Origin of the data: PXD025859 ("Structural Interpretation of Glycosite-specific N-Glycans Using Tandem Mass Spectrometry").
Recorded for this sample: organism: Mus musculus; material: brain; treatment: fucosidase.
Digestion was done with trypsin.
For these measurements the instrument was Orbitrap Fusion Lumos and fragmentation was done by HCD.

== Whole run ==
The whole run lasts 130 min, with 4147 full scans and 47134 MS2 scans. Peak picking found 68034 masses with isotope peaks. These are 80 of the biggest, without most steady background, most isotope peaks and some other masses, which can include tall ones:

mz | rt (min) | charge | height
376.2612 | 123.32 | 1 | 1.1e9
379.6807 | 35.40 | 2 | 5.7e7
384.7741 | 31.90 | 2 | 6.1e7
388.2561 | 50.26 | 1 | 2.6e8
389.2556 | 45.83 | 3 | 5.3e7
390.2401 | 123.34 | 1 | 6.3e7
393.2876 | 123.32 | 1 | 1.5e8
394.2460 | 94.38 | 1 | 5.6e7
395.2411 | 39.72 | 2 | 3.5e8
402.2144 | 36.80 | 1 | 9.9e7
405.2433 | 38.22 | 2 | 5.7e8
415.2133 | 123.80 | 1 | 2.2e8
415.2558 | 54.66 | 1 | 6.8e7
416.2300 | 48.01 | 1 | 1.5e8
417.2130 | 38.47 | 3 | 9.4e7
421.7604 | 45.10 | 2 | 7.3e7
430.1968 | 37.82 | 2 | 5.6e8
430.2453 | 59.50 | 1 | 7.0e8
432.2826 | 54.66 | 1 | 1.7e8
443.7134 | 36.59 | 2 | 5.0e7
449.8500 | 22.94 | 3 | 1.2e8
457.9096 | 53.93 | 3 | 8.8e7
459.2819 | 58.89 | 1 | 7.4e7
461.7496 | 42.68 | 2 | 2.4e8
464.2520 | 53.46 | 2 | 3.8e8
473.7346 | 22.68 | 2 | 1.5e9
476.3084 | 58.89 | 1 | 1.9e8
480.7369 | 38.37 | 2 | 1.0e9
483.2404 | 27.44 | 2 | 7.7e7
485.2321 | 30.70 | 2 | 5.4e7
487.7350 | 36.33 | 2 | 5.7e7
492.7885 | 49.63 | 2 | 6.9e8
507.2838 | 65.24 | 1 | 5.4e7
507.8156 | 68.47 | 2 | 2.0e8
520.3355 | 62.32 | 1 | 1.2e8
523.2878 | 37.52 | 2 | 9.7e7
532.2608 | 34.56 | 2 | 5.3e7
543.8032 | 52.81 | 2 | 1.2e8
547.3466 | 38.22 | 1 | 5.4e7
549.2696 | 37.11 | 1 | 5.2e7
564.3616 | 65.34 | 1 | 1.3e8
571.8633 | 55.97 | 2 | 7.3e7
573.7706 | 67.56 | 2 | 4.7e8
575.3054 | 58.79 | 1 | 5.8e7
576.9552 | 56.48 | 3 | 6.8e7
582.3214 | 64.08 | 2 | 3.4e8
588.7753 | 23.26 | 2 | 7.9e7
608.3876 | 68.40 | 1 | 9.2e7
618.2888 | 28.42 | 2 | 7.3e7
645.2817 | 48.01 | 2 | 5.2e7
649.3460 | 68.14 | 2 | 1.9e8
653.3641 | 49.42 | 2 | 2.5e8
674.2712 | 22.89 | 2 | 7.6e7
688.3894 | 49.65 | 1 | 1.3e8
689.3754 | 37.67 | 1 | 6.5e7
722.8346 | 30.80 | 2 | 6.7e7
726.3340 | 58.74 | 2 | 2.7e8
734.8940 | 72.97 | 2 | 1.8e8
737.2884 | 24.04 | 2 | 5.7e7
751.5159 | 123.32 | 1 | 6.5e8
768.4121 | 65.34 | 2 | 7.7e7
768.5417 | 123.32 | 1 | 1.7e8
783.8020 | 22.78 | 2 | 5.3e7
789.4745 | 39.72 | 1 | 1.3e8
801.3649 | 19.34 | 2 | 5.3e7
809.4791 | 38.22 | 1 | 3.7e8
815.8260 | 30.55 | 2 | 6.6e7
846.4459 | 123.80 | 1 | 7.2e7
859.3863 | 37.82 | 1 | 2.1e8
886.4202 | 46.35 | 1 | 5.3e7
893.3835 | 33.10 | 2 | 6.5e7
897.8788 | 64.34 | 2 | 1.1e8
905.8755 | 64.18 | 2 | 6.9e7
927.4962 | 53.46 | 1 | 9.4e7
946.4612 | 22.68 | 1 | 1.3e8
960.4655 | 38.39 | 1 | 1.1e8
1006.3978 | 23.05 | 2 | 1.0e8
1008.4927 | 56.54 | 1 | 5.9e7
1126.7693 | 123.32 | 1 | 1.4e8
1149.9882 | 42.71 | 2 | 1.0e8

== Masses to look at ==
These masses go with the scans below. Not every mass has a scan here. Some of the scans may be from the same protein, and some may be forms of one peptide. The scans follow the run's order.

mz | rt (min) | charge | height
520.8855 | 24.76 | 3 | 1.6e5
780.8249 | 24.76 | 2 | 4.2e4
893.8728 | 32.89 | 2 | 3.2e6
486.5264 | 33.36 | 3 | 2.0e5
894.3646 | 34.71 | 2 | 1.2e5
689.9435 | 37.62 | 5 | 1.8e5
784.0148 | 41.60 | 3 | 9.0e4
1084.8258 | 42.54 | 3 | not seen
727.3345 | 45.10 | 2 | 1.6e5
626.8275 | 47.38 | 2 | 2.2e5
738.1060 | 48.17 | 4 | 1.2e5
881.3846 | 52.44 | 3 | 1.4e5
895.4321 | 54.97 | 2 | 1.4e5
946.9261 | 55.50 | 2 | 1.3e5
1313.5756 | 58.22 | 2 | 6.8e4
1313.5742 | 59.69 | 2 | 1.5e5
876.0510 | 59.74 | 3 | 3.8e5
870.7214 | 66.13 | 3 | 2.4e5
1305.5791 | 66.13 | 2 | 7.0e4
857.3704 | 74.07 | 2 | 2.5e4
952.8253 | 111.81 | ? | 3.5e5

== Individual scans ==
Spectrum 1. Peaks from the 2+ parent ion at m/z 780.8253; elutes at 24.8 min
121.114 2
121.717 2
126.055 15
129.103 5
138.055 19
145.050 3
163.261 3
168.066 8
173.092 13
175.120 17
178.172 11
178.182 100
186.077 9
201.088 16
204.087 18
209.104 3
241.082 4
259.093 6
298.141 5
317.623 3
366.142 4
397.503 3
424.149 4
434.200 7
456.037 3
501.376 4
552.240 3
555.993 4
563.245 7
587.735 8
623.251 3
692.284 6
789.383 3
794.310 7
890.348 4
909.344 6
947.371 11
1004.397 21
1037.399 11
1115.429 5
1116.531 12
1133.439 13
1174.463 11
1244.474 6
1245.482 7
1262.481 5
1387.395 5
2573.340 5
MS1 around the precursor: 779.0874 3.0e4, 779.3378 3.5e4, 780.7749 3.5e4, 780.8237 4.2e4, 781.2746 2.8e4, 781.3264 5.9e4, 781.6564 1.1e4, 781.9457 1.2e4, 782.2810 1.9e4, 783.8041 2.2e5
Putative peptide: DSLAHQDTC(+57.02)ENDR
How sure: confident
Source protein: Ankyrin-2 (Ank2, Q8C8R3)
Marked peaks: 175.120 = y1; 794.310 = y6; 909.344 = y7; 1037.399 = y8; 1174.463 = y9; 587.735 = y9++; 1245.482 = y10; 623.251 = y10++; 298.141 = b3-H2O

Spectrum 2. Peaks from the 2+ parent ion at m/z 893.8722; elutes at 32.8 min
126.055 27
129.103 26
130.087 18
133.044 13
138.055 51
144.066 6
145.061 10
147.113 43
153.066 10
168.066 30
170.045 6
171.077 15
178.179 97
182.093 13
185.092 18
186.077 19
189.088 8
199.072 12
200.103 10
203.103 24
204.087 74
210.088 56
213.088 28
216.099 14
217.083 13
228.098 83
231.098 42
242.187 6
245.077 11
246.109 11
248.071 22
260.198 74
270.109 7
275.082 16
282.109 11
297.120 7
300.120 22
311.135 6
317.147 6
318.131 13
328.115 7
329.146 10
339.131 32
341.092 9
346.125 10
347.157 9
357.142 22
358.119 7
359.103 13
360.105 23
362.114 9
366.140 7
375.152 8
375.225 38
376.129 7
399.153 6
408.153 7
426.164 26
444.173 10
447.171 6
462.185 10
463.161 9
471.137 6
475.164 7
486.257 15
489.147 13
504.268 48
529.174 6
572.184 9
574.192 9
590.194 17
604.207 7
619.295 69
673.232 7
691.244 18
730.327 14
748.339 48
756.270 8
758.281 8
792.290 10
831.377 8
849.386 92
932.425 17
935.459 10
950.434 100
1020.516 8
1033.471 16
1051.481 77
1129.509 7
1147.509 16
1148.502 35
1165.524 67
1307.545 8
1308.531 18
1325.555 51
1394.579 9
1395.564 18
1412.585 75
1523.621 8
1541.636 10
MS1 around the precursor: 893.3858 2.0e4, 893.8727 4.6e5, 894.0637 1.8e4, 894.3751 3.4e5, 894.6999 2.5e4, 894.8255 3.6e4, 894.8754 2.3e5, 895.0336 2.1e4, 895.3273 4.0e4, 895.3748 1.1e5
Putative peptide: GSTESC(+57.02)NTTTEDEDLK
How sure: confident
Source protein: Calcium/calmodulin-dependent protein kinase type II subunit gamma (Camk2g, Q923T9)
Marked peaks: 147.113 = y1; 260.198 = y2; 375.225 = y3; 504.268 = y4; 619.295 = y5; 748.339 = y6; 849.386 = y7; 950.434 = y8; 1051.481 = y9; 1165.524 = y10; 1325.555 = y11; 1412.585 = y12; 1541.636 = y13; 145.061 = b2; 246.109 = b3; 375.152 = b4; 462.185 = b5; 129.103 = y1-H2O; 130.087 = y1-NH3; 242.187 = y2-H2O; 486.257 = y4-H2O; 730.327 = y6-H2O; 831.377 = y7-H2O; 932.425 = y8-H2O; 1033.471 = y9-H2O; 1147.509 = y10-H2O; 1148.502 = y10-NH3; 1307.545 = y11-H2O; 1308.531 = y11-NH3; 1394.579 = y12-H2O; 1395.564 = y12-NH3; 1523.621 = y13-H2O; 228.098 = b3-H2O; 357.142 = b4-H2O; 444.173 = b5-H2O; 604.207 = b6-H2O; 347.157 = a4; 171.077 = int ST-H2O; 185.092 = int TT-H2O; 189.088 = int ST; 199.072 = int ES-H2O; 203.103 = int TT; 213.088 = int TE-H2O; 216.099 = int NT; 217.083 = int ES; 231.098 = int TE; 245.077 = int ED; 248.071 = int SC(+57.02); 275.082 = int C(+57.02)N; 300.120 = int STE-H2O; 317.147 = int NTT; 318.131 = int STE; 328.115 = int TED-H2O; 346.125 = int TED; 358.119 = int C(+57.02)NT-H2O; 360.105 = int DED; 362.114 = int SC(+57.02)N; 376.129 = int C(+57.02)NT; 447.171 = int TTED; 463.161 = int SC(+57.02)NT; 489.147 = int EDED; 133.044 = imm C(cam)

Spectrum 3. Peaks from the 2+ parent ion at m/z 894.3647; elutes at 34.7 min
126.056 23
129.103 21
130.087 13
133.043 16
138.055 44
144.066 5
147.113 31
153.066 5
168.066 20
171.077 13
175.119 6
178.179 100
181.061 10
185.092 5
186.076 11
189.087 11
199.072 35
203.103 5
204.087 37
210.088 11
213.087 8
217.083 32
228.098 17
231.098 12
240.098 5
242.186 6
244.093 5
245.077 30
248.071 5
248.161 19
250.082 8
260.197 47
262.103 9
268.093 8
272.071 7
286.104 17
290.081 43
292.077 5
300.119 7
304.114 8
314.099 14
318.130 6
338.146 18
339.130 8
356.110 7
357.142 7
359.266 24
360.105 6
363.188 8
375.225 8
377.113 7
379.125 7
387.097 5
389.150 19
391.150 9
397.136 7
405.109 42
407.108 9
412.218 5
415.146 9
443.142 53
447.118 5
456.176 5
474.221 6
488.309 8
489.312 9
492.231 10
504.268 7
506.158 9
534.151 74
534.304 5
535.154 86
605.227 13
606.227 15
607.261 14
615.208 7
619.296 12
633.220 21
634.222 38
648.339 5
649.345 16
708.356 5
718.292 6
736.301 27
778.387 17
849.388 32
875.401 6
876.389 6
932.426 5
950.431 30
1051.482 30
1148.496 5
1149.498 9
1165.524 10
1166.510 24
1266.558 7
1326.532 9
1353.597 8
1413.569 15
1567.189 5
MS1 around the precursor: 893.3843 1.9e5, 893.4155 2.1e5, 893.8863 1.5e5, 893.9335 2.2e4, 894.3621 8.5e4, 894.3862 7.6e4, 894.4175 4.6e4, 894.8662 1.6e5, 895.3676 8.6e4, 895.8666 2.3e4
Compared with scan 2, the neutral mass is about 0.98 Da heavier. Shared peaks include scan 2's y1, y2, y3, y4, y5, y7, y8 and y9. Shifted by that mass: that scan's y10 to 1166.510, y11 to 1326.532, y12 to 1413.569.
Putative peptide: GSTESC(+57.02)N(+0.98)TTTEDEDLK
How sure: confident
Source protein: Calcium/calmodulin-dependent protein kinase type II subunit gamma (Camk2g, Q923T9)
Marked peaks: 147.113 = y1; 260.197 = y2; 375.225 = y3; 504.268 = y4; 619.296 = y5; 849.388 = y7; 950.431 = y8; 1051.482 = y9; 1166.510 = y10; 1326.532 = y11; 1413.569 = y12; 129.103 = y1-H2O; 130.087 = y1-NH3; 242.186 = y2-H2O; 932.426 = y8-H2O; 1148.496 = y10-H2O; 228.098 = b3-H2O; 357.142 = b4-H2O; 133.043 = imm C(cam)

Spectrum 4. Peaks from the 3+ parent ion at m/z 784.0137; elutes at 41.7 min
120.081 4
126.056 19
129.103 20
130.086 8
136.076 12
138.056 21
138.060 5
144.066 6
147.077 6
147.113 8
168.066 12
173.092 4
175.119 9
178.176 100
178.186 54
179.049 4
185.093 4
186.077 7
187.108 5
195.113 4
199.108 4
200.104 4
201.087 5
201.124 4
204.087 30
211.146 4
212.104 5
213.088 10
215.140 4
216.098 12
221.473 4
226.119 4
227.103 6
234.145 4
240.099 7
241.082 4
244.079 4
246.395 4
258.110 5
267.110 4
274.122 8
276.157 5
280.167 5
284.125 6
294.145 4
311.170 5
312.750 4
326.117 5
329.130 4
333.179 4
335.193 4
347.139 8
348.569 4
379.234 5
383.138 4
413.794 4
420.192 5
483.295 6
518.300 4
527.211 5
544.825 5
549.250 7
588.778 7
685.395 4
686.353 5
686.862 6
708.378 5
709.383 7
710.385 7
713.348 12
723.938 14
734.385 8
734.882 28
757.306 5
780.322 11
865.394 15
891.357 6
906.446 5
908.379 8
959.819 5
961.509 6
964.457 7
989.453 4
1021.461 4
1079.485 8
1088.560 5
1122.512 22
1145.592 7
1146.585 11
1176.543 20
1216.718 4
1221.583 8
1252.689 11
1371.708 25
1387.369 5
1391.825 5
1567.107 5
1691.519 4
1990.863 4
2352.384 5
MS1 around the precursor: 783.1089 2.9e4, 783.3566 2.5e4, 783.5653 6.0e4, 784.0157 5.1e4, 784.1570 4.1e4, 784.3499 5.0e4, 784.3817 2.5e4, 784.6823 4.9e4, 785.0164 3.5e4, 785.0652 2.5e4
Putative peptide: EASGEAEATEQAPDVSEQADTSK
How sure: fairly confident
Source protein: Cell cycle and apoptosis regulator protein 2 (Ccar2, Q8VDP4)
Marked peaks: 147.113 = y1; 234.145 = y2; 335.193 = y3; 865.394 = y8; 964.457 = y9; 1079.485 = y10; 1176.543 = y11; 588.778 = y11++; 201.087 = b2; 129.103 = y1-H2O; 130.086 = y1-NH3; 527.211 = b6-H2O; 173.092 = a2

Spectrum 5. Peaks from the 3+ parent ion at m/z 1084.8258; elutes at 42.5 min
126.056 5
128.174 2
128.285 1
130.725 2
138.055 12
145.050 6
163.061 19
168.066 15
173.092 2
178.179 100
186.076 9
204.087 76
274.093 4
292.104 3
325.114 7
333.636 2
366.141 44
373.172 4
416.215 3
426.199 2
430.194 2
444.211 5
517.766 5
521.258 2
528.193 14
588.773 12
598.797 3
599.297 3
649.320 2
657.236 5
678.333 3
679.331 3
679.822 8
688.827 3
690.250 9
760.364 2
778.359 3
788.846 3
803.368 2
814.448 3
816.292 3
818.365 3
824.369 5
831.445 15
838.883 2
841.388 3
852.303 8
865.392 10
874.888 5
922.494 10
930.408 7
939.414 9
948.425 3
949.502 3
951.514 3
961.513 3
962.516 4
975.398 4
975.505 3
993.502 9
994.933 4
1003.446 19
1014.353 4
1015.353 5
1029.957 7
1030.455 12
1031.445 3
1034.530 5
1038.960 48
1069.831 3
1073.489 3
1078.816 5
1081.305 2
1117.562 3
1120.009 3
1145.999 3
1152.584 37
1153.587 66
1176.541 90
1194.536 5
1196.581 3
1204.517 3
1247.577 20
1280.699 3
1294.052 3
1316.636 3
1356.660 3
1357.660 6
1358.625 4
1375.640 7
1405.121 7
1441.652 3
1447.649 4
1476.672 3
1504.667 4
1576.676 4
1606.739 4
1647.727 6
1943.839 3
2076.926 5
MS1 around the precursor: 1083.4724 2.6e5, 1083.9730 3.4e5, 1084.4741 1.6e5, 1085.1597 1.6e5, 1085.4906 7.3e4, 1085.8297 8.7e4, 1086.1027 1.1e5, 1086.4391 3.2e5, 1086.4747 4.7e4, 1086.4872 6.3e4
Compared with scan 4, this peptide measures about 902.44 Da heavier. Recurring here: scan 4's y8, y11 and y11++.
Putative peptide: ATEAAPQPHEASGEAEATEQAPDVSEQADTSK
How sure: fairly confident
Source protein: Cell cycle and apoptosis regulator protein 2 (Ccar2, Q8VDP4)
Marked peaks: 521.258 = y5; 649.320 = y6; 778.359 = y7; 865.392 = y8; 1176.541 = y11; 588.773 = y11++; 1375.640 = y13; 1504.667 = y14; 803.368 = y15++; 838.883 = y16++; 1405.121 = y27++; 173.092 = b2; 373.172 = b4; 444.211 = b5; 1247.577 = b13; 1447.649 = b15; 1576.676 = b16; 788.846 = b16++; 1647.727 = b17; 824.369 = b17++; 874.888 = b18++; 939.414 = b19++; 1003.446 = b20++; 2076.926 = b21; 1038.960 = b21++; 1194.536 = b24++; 1358.625 = y13-NH3; 426.199 = b5-H2O; 930.408 = b19-H2O++; 994.933 = b20-NH3++; 1029.957 = b21-H2O++; 1030.455 = b21-NH3++; 1294.052 = b26-NH3++; 416.215 = a5; 1078.816 = precursor-H2O+++; 430.194 = int ATEQ

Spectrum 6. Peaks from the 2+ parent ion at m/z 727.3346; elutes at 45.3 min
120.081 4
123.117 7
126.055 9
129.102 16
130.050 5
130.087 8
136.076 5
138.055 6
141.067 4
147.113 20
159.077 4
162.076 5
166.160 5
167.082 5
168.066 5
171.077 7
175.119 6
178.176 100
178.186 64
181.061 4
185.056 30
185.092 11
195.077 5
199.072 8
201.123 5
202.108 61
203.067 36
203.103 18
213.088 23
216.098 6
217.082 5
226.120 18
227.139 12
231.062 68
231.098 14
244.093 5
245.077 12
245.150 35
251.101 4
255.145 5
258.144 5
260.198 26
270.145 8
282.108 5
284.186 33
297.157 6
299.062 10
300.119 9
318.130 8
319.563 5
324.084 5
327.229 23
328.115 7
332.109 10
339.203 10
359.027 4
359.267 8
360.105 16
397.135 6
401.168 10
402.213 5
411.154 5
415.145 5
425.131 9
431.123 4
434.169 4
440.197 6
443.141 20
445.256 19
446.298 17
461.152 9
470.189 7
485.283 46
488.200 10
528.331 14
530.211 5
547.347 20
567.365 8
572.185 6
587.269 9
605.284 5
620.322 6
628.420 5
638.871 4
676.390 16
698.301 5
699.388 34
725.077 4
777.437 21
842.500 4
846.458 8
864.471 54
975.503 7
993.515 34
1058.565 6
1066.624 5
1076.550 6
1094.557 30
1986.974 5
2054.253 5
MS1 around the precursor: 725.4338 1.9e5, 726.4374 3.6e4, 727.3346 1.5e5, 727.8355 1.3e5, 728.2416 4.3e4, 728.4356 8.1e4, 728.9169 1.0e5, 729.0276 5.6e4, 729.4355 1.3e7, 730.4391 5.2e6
Putative peptide: N(+0.98)DETESTETSVLK
How sure: confident
Source protein: Ankyrin-2 (Ank2, Q8C8R3)
Marked peaks: 147.113 = y1; 260.198 = y2; 359.267 = y3; 446.298 = y4; 547.347 = y5; 676.390 = y6; 777.437 = y7; 864.471 = y8; 993.515 = y9; 1094.557 = y10; 231.062 = b2; 360.105 = b3; 461.152 = b4; 129.102 = y1-H2O; 130.087 = y1-NH3; 846.458 = y8-H2O; 975.503 = y9-H2O; 1076.550 = y10-H2O; 443.141 = b4-H2O; 572.185 = b5-H2O; 203.067 = a2; 332.109 = a3; 300.119 = int TES-H2O; 318.130 = int TES

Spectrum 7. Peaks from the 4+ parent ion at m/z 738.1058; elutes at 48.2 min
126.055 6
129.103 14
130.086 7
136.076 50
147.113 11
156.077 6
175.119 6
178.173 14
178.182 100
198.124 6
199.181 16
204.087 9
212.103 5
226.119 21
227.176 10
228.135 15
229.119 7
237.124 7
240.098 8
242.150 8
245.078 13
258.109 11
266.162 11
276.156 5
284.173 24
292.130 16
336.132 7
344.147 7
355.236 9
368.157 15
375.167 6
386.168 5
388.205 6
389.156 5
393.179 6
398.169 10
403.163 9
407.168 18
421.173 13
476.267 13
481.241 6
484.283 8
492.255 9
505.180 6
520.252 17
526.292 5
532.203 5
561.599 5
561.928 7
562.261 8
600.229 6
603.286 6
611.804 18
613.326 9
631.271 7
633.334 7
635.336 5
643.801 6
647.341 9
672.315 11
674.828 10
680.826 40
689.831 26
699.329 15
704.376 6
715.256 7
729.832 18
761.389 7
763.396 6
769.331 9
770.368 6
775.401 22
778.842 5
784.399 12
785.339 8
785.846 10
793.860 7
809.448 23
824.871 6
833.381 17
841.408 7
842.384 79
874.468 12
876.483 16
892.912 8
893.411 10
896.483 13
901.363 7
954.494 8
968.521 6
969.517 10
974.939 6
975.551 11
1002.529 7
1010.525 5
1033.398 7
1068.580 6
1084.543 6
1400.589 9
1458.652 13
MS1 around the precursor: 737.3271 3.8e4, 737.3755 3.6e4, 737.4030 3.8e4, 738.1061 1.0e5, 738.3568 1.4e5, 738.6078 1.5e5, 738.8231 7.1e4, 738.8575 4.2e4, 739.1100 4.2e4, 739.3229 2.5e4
Putative peptide: ILQEYQVQYTPQGDSDDGKGNQ(+0.98)TVHK
How sure: leaning
Other contenders: ILQEYQVQYTPQGDSDDGKGN(+0.98)QTVHK (doubtful)
The doubt is over which residue is modified.
Source protein: Glutaminase kidney isoform, mitochondrial (Gls, D3Z7P3)
Marked peaks for the leading candidate: 147.113 = y1; 284.173 = y2; 613.326 = y5; 784.399 = y7; 969.517 = y9; 1084.543 = y10; 643.801 = y12++; 1458.652 = y14; 729.832 = y14++; 793.860 = y15++; 842.384 = y16++; 561.928 = y16+++; 892.912 = y17++; 227.176 = b2; 355.236 = b3; 484.283 = b4; 647.341 = b5; 775.401 = b6; 874.468 = b7; 1002.529 = b8; 129.103 = y1-H2O; 130.086 = y1-NH3; 266.162 = y2-H2O; 785.339 = y15-NH3++; 833.381 = y16-H2O++; 199.181 = a2; 375.167 = int QYT-H2O; 393.179 = int QYT; 398.169 = int PQGD; 403.163 = int QEY-H2O; 421.173 = int QEY; 600.229 = int PQGDSD; 136.076 = imm Y; 562.261 = y16+++ 13C; 785.846 = y15-NH3++ 13C; 893.411 = y17++ 13C

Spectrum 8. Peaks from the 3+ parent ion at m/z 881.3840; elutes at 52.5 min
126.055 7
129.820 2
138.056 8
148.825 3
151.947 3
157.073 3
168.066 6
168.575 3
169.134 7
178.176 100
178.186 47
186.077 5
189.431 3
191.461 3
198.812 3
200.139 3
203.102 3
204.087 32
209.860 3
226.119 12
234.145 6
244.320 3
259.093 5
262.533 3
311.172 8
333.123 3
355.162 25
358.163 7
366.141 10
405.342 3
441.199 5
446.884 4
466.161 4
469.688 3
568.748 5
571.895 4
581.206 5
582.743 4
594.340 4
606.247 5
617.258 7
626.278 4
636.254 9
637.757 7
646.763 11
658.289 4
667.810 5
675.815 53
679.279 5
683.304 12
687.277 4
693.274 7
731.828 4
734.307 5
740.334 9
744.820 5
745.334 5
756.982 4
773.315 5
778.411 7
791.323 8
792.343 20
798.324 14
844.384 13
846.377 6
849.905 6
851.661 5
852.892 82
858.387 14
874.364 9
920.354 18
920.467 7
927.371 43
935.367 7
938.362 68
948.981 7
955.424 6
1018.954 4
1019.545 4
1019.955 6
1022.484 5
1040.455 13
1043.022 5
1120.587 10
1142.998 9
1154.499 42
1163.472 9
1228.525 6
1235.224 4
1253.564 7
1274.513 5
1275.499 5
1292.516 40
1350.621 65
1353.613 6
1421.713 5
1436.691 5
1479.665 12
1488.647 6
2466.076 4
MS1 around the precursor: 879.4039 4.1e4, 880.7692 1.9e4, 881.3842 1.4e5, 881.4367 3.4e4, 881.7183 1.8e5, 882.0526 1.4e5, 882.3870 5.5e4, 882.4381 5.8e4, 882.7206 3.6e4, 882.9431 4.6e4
Putative peptide: EEVTM(+15.99)QGM(+15.99)PQEPVNIEDGDNYSK
How sure: confident
Source protein: Ankyrin-2 (Ank2, Q8C8R3)
Marked peaks: 234.145 = y2; 626.278 = y5; 683.304 = y6; 798.324 = y7; 927.371 = y8; 1040.455 = y9; 1154.499 = y10; 1253.564 = y11; 1350.621 = y12; 675.815 = y12++; 1479.665 = y13; 740.334 = y13++; 852.892 = y15++; 1018.954 = y18++; 1142.998 = y20++; 259.093 = b2; 358.163 = b3; 606.247 = b5; 734.307 = b6; 791.323 = b7; 938.362 = b8; 1163.472 = b10; 1292.516 = b11; 1488.647 = b13; 568.748 = y10-H2O++; 731.828 = y13-NH3++; 844.384 = y15-NH3++; 441.199 = b4-H2O; 773.315 = b7-H2O; 874.364 = b8-CH4SO; 920.354 = b8-H2O; 1228.525 = b11-CH4SO; 1274.513 = b11-H2O; 1275.499 = b11-NH3; 226.119 = int PQ; 311.172 = int PVN; 333.123 = int M(+15.99)QG; 355.162 = int PQE

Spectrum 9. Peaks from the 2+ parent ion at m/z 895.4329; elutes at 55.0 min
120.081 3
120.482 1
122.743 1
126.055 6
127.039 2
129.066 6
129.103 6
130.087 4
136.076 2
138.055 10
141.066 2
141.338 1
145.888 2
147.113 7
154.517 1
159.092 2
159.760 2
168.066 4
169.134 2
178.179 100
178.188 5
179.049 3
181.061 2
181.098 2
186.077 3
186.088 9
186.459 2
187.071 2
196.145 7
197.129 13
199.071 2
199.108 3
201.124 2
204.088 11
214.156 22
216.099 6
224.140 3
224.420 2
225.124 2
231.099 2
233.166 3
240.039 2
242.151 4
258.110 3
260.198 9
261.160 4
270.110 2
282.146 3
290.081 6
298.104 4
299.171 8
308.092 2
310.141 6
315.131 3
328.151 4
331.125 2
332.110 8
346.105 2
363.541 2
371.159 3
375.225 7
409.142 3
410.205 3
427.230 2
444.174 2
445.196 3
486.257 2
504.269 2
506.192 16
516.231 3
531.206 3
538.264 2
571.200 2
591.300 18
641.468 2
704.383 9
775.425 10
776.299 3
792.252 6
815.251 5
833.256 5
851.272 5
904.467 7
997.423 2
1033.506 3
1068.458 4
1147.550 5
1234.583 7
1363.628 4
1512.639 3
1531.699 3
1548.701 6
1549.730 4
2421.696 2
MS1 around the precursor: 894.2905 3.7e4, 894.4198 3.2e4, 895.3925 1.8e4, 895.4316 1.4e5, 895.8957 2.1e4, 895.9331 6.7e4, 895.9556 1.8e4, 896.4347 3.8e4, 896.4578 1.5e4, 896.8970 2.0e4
Putative peptide: QIGQESNEEAISEDLK
How sure: confident
Source protein: Ankyrin-2 (Ank2, Q8C8R3)
Marked peaks: 147.113 = y1; 260.198 = y2; 375.225 = y3; 504.269 = y4; 591.300 = y5; 704.383 = y6; 775.425 = y7; 904.467 = y8; 1033.506 = y9; 1147.550 = y10; 1234.583 = y11; 1363.628 = y12; 1548.701 = y14; 242.151 = b2; 299.171 = b3; 427.230 = b4; 129.103 = y1-H2O; 130.087 = y1-NH3; 486.257 = y4-H2O; 224.140 = b2-H2O; 225.124 = b2-NH3; 282.146 = b3-NH3; 410.205 = b4-NH3; 538.264 = b5-H2O; 997.423 = b9-H2O; 1068.458 = b10-H2O; 1512.639 = b14-H2O; 214.156 = a2; 315.131 = int GQE; 331.125 = int ESN; 332.110 = int SED; 444.174 = int NEEA; 445.196 = int ISED

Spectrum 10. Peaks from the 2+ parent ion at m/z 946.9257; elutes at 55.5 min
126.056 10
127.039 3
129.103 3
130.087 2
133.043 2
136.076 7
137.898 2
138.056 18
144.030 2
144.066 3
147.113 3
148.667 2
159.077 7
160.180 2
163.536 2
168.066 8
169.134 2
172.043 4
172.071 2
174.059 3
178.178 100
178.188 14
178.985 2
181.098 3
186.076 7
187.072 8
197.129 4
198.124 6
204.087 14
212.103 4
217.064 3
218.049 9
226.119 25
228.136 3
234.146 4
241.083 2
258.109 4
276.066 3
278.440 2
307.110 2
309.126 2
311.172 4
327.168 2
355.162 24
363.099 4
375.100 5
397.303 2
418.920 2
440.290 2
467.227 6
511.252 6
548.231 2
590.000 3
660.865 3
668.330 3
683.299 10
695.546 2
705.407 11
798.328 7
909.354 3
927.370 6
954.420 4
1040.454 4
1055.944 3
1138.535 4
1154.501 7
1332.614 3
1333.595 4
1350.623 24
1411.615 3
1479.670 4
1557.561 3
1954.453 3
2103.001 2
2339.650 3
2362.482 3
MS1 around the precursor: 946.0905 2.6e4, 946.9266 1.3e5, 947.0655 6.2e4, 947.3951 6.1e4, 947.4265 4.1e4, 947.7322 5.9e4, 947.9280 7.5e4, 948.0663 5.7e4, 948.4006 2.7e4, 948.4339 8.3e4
Relative to scan 8, this peptide measures about 749.29 Da lighter. The peaks in common include scan 8's y2, y6, y7, y8, y9, y10, y12 and y13.
Putative peptide: GMPQEPVNIEDGDNYSK
How sure: confident
Source protein: Ankyrin-2 (Ank2, Q8C8R3)
Marked peaks: 147.113 = y1; 234.146 = y2; 511.252 = y4; 683.299 = y6; 798.328 = y7; 927.370 = y8; 1040.454 = y9; 1154.501 = y10; 1350.623 = y12; 1479.670 = y13; 129.103 = y1-H2O; 130.087 = y1-NH3; 909.354 = y8-H2O; 1332.614 = y12-H2O; 1333.595 = y12-NH3; 136.076 = imm Y

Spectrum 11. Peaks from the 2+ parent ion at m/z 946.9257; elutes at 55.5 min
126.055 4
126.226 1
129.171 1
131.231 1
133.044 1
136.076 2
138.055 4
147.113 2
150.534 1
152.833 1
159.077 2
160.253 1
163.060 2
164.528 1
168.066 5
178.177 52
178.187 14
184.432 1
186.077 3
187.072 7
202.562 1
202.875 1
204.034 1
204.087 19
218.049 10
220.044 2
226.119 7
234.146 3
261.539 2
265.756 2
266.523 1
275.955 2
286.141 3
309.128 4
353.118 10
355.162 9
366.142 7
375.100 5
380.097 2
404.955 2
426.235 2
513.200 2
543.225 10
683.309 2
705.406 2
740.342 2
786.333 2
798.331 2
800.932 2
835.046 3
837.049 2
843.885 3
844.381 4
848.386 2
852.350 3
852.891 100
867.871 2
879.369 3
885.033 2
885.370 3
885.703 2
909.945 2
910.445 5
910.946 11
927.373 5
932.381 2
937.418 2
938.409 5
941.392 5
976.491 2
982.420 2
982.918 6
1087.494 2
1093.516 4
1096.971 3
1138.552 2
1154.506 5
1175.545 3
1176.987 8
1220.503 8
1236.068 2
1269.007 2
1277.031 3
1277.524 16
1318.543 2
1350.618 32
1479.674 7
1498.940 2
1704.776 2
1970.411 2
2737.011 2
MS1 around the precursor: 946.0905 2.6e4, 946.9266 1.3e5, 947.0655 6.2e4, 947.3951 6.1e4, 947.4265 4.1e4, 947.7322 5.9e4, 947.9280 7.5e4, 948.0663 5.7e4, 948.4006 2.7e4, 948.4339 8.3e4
Same precursor as scan 10 and at about the same time. Recurring here: that scan's y1, y2, y6, y7, y8, y10, y12 and y13.
Putative peptide: GMPQEPVNIEDGDNYSK
How sure: confident
Source protein: Ankyrin-2 (Ank2, Q8C8R3)
Marked peaks: 147.113 = y1; 234.146 = y2; 683.309 = y6; 798.331 = y7; 927.373 = y8; 1154.506 = y10; 1350.618 = y12; 1479.674 = y13; 740.342 = y13++; 1704.776 = y15; 852.891 = y15++; 543.225 = b5; 843.885 = y15-H2O++; 844.381 = y15-NH3++; 938.409 = precursor-NH3++; 355.162 = int PQE; 136.076 = imm Y

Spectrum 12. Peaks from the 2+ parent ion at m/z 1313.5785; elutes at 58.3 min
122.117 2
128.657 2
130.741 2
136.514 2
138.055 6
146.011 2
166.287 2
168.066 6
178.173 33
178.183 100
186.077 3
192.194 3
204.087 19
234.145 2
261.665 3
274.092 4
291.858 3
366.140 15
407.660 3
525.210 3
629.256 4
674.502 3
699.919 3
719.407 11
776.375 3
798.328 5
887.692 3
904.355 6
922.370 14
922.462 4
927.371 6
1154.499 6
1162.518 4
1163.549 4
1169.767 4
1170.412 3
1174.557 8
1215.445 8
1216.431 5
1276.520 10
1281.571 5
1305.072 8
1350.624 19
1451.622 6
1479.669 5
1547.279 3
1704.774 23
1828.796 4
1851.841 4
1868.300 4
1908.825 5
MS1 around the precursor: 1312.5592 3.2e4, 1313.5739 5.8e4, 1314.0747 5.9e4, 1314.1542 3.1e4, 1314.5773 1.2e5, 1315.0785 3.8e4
Relative to scan 8, the neutral mass is about 15.99 Da lighter. Shared peaks include that scan's y2, y7, y8, y10, y12 and y13. Moved by the same mass: that scan's b8 to 922.370, b11 to 1276.520.
Putative peptide: EEVTMQGM(+15.99)PQEPVNIEDGDNYSK
How sure: leaning
Other contenders: EEVTM(+15.99)QGMPQEPVNIEDGDNYSK (doubtful)
The doubt is over which residue is modified.
Source protein: Ankyrin-2 (Ank2, Q8C8R3)
Marked peaks for the leading candidate: 234.145 = y2; 798.328 = y7; 927.371 = y8; 1154.499 = y10; 1350.624 = y12; 1479.669 = y13; 1704.774 = y15; 1908.825 = y17; 922.370 = b8; 1276.520 = b11; 1828.796 = b16; 904.355 = b8-H2O; 1281.571 = precursor-CH4SO++; 1305.072 = precursor-NH3++

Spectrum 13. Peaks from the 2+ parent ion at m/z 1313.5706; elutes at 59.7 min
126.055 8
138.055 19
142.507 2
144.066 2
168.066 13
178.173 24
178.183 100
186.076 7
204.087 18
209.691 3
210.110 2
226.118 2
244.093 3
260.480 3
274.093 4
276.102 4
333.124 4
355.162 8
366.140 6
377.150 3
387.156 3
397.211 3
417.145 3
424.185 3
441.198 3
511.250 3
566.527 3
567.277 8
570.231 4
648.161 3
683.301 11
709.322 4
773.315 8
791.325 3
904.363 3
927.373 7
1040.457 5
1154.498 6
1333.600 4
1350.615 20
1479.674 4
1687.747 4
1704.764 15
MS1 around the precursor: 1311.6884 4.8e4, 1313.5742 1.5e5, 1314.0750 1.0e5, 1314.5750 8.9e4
Against scan 8, the neutral mass is about 16.00 Da lighter. Recurring here: that scan's b7, y6, y8, y9, y10, y12 and y13.
Putative peptide: EEVTM(+15.99)QGMPQEPVNIEDGDNYSK
How sure: fairly confident
Source protein: Ankyrin-2 (Ank2, Q8C8R3)
Marked peaks: 397.211 = y3; 511.250 = y4; 683.301 = y6; 927.373 = y8; 1040.457 = y9; 1154.498 = y10; 1350.615 = y12; 1479.674 = y13; 1704.764 = y15; 791.325 = b7; 1333.600 = y12-NH3; 1687.747 = y15-NH3; 441.198 = b4-H2O; 773.315 = b7-H2O; 904.363 = b8-H2O; 333.124 = int M(+15.99)QG; 355.162 = int PQE; 377.150 = int TM(+15.99)Q

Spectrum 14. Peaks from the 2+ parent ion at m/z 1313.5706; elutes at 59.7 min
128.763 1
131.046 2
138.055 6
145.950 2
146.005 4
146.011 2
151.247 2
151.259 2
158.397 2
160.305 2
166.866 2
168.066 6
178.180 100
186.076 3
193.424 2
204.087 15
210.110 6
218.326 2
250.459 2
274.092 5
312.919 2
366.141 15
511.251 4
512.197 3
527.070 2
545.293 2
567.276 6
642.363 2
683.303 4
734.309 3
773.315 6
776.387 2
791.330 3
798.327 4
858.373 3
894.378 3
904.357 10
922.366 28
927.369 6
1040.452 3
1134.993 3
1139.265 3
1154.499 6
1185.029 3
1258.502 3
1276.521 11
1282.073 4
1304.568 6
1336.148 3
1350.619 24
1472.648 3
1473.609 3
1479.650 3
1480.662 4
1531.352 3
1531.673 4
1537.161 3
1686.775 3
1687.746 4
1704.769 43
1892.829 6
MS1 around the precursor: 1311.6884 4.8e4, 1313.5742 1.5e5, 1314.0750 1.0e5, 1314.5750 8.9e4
The same precursor as scan 13 and at about the same time. The peaks in common include that scan's y4, y6, y8, y9, y10, y12, y13 and y15.
Putative peptide: EEVTM(+15.99)QGMPQEPVNIEDGDNYSK
How sure: confident
Source protein: Ankyrin-2 (Ank2, Q8C8R3)
Marked peaks: 511.251 = y4; 683.303 = y6; 798.327 = y7; 927.369 = y8; 1040.452 = y9; 1154.499 = y10; 1350.619 = y12; 1479.650 = y13; 1704.769 = y15; 1892.829 = y17; 1134.993 = y20++; 734.309 = b6; 791.330 = b7; 922.366 = b8; 1276.521 = b11; 1472.648 = b13; 1686.775 = y15-H2O; 1687.746 = y15-NH3; 773.315 = b7-H2O; 858.373 = b8-CH4SO; 904.357 = b8-H2O; 1258.502 = b11-H2O; 1304.568 = precursor-H2O++; 1480.662 = y13 13C

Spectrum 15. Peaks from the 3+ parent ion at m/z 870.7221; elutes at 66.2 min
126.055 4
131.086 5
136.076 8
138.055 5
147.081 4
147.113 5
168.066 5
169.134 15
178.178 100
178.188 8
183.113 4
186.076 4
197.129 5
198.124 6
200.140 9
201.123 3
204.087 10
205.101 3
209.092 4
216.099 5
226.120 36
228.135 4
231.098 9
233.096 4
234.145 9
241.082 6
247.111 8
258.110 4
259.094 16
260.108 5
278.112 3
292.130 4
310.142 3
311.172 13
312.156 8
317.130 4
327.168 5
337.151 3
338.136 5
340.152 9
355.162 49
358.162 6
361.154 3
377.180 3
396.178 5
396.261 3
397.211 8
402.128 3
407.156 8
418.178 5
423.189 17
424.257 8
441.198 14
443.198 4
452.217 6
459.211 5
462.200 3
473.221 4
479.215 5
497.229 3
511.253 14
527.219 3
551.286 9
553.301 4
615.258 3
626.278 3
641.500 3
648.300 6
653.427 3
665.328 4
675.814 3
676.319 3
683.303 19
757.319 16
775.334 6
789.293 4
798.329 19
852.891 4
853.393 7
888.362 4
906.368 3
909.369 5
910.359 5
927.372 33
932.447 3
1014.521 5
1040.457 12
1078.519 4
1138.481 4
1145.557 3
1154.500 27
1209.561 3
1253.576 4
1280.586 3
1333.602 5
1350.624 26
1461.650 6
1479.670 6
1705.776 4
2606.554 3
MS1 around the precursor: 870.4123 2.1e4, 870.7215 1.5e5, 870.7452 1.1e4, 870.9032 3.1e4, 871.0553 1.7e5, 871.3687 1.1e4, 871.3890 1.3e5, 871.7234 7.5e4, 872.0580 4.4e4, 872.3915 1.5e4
Relative to scan 13, this peptide measures about 15.98 Da lighter. Shared peaks include scan 13's y3, y4, y6, y8, y9, y10, y12 and y13. Moved by the same mass: that scan's b7 to 775.334.
Putative peptide: EEVTMQGMPQEPVNIEDGDNYSK
How sure: confident
Source protein: Ankyrin-2 (Ank2, Q8C8R3)
Marked peaks: 147.113 = y1; 234.145 = y2; 397.211 = y3; 511.253 = y4; 626.278 = y5; 683.303 = y6; 798.329 = y7; 927.372 = y8; 1040.457 = y9; 1154.500 = y10; 1253.576 = y11; 1350.624 = y12; 675.814 = y12++; 1479.670 = y13; 852.891 = y15++; 259.094 = b2; 358.162 = b3; 459.211 = b4; 775.334 = b7; 906.368 = b8; 909.369 = y8-H2O; 1333.602 = y12-NH3; 1461.650 = y13-H2O; 241.082 = b2-H2O; 340.152 = b3-H2O; 441.198 = b4-H2O; 757.319 = b7-H2O; 888.362 = b8-H2O; 231.098 = a2; 311.172 = int PVN; 317.130 = int MQG; 337.151 = int PQE-H2O; 355.162 = int PQE; 361.154 = int TMQ; 402.128 = int DGDN; 418.178 = int TMQG; 424.257 = int PVNI; 452.217 = int PQEP; 551.286 = int PQEPV; 553.301 = int PVNIE; 665.328 = int PQEPVN; 136.076 = imm Y; 676.319 = y12++ 13C; 853.393 = y15++ 13C

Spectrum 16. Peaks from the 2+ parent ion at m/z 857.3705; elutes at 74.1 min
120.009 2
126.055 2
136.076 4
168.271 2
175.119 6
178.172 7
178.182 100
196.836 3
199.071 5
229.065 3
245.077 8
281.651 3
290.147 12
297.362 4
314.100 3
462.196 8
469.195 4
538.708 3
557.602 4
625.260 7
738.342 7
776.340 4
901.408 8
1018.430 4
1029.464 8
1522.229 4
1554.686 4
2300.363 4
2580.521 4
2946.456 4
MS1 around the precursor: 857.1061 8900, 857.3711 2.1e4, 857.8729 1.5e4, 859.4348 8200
Putative peptide: (-17.03)-QLDESEQYLYGDDR
How sure: confident
Source protein: Kinesin-associated protein 3 (Kifap3, P70188)
Marked peaks: 175.119 = y1; 290.147 = y2; 462.196 = y4; 625.260 = y5; 738.342 = y6; 901.408 = y7; 1029.464 = y8; 469.195 = b4; 136.076 = imm Y

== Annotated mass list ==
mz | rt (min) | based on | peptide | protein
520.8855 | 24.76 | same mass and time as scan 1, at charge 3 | DSLAHQDTC(+57.02)ENDR | Ank2
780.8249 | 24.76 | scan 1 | DSLAHQDTC(+57.02)ENDR | Ank2
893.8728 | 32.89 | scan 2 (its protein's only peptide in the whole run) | GSTESC(+57.02)NTTTEDEDLK | Camk2g (rests on one peptide)
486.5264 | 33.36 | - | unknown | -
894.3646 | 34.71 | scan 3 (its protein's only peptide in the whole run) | GSTESC(+57.02)N(+0.98)TTTEDEDLK | Camk2g (rests on one peptide)
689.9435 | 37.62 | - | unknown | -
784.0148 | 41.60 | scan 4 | EASGEAEATEQAPDVSEQADTSK | Ccar2
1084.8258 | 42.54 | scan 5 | ATEAAPQPHEASGEAEATEQAPDVSEQADTSK | Ccar2
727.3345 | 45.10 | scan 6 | N(+0.98)DETESTETSVLK | Ank2
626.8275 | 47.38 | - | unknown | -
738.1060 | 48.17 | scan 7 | ILQEYQVQYTPQGDSDDGKGNQ(+0.98)TVHK (site uncertain) | Gls
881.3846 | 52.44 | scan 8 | EEVTM(+15.99)QGM(+15.99)PQEPVNIEDGDNYSK | Ank2
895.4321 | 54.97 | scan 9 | QIGQESNEEAISEDLK | Ank2
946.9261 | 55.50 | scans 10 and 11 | GMPQEPVNIEDGDNYSK | Ank2
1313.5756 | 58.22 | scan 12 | EEVTMQGM(+15.99)PQEPVNIEDGDNYSK (site uncertain) | Ank2
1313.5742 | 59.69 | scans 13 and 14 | EEVTM(+15.99)QGMPQEPVNIEDGDNYSK | Ank2
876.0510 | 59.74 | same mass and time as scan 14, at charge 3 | EEVTM(+15.99)QGMPQEPVNIEDGDNYSK | Ank2
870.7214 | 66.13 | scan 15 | EEVTMQGMPQEPVNIEDGDNYSK | Ank2
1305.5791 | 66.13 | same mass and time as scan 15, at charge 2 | EEVTMQGMPQEPVNIEDGDNYSK | Ank2
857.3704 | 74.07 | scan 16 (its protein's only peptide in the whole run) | (-17.03)-QLDESEQYLYGDDR | Kifap3 (rests on one peptide)
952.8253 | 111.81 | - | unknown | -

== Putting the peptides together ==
- Scans 1, 6, 8, 9, 10, 11, 12, 13, 14 and 15: 5 peptides of Ankyrin-2 (Ank2, Q8C8R3). These scans cover residues 1443-1455, 2770-2782, 3090-3105 and 3857-3879 of its 3898 residues.
- Scans 4 and 5: 2 peptides of Cell cycle and apoptosis regulator protein 2 (Ccar2, Q8VDP4). These scans cover residues 447-478 of its 922 residues.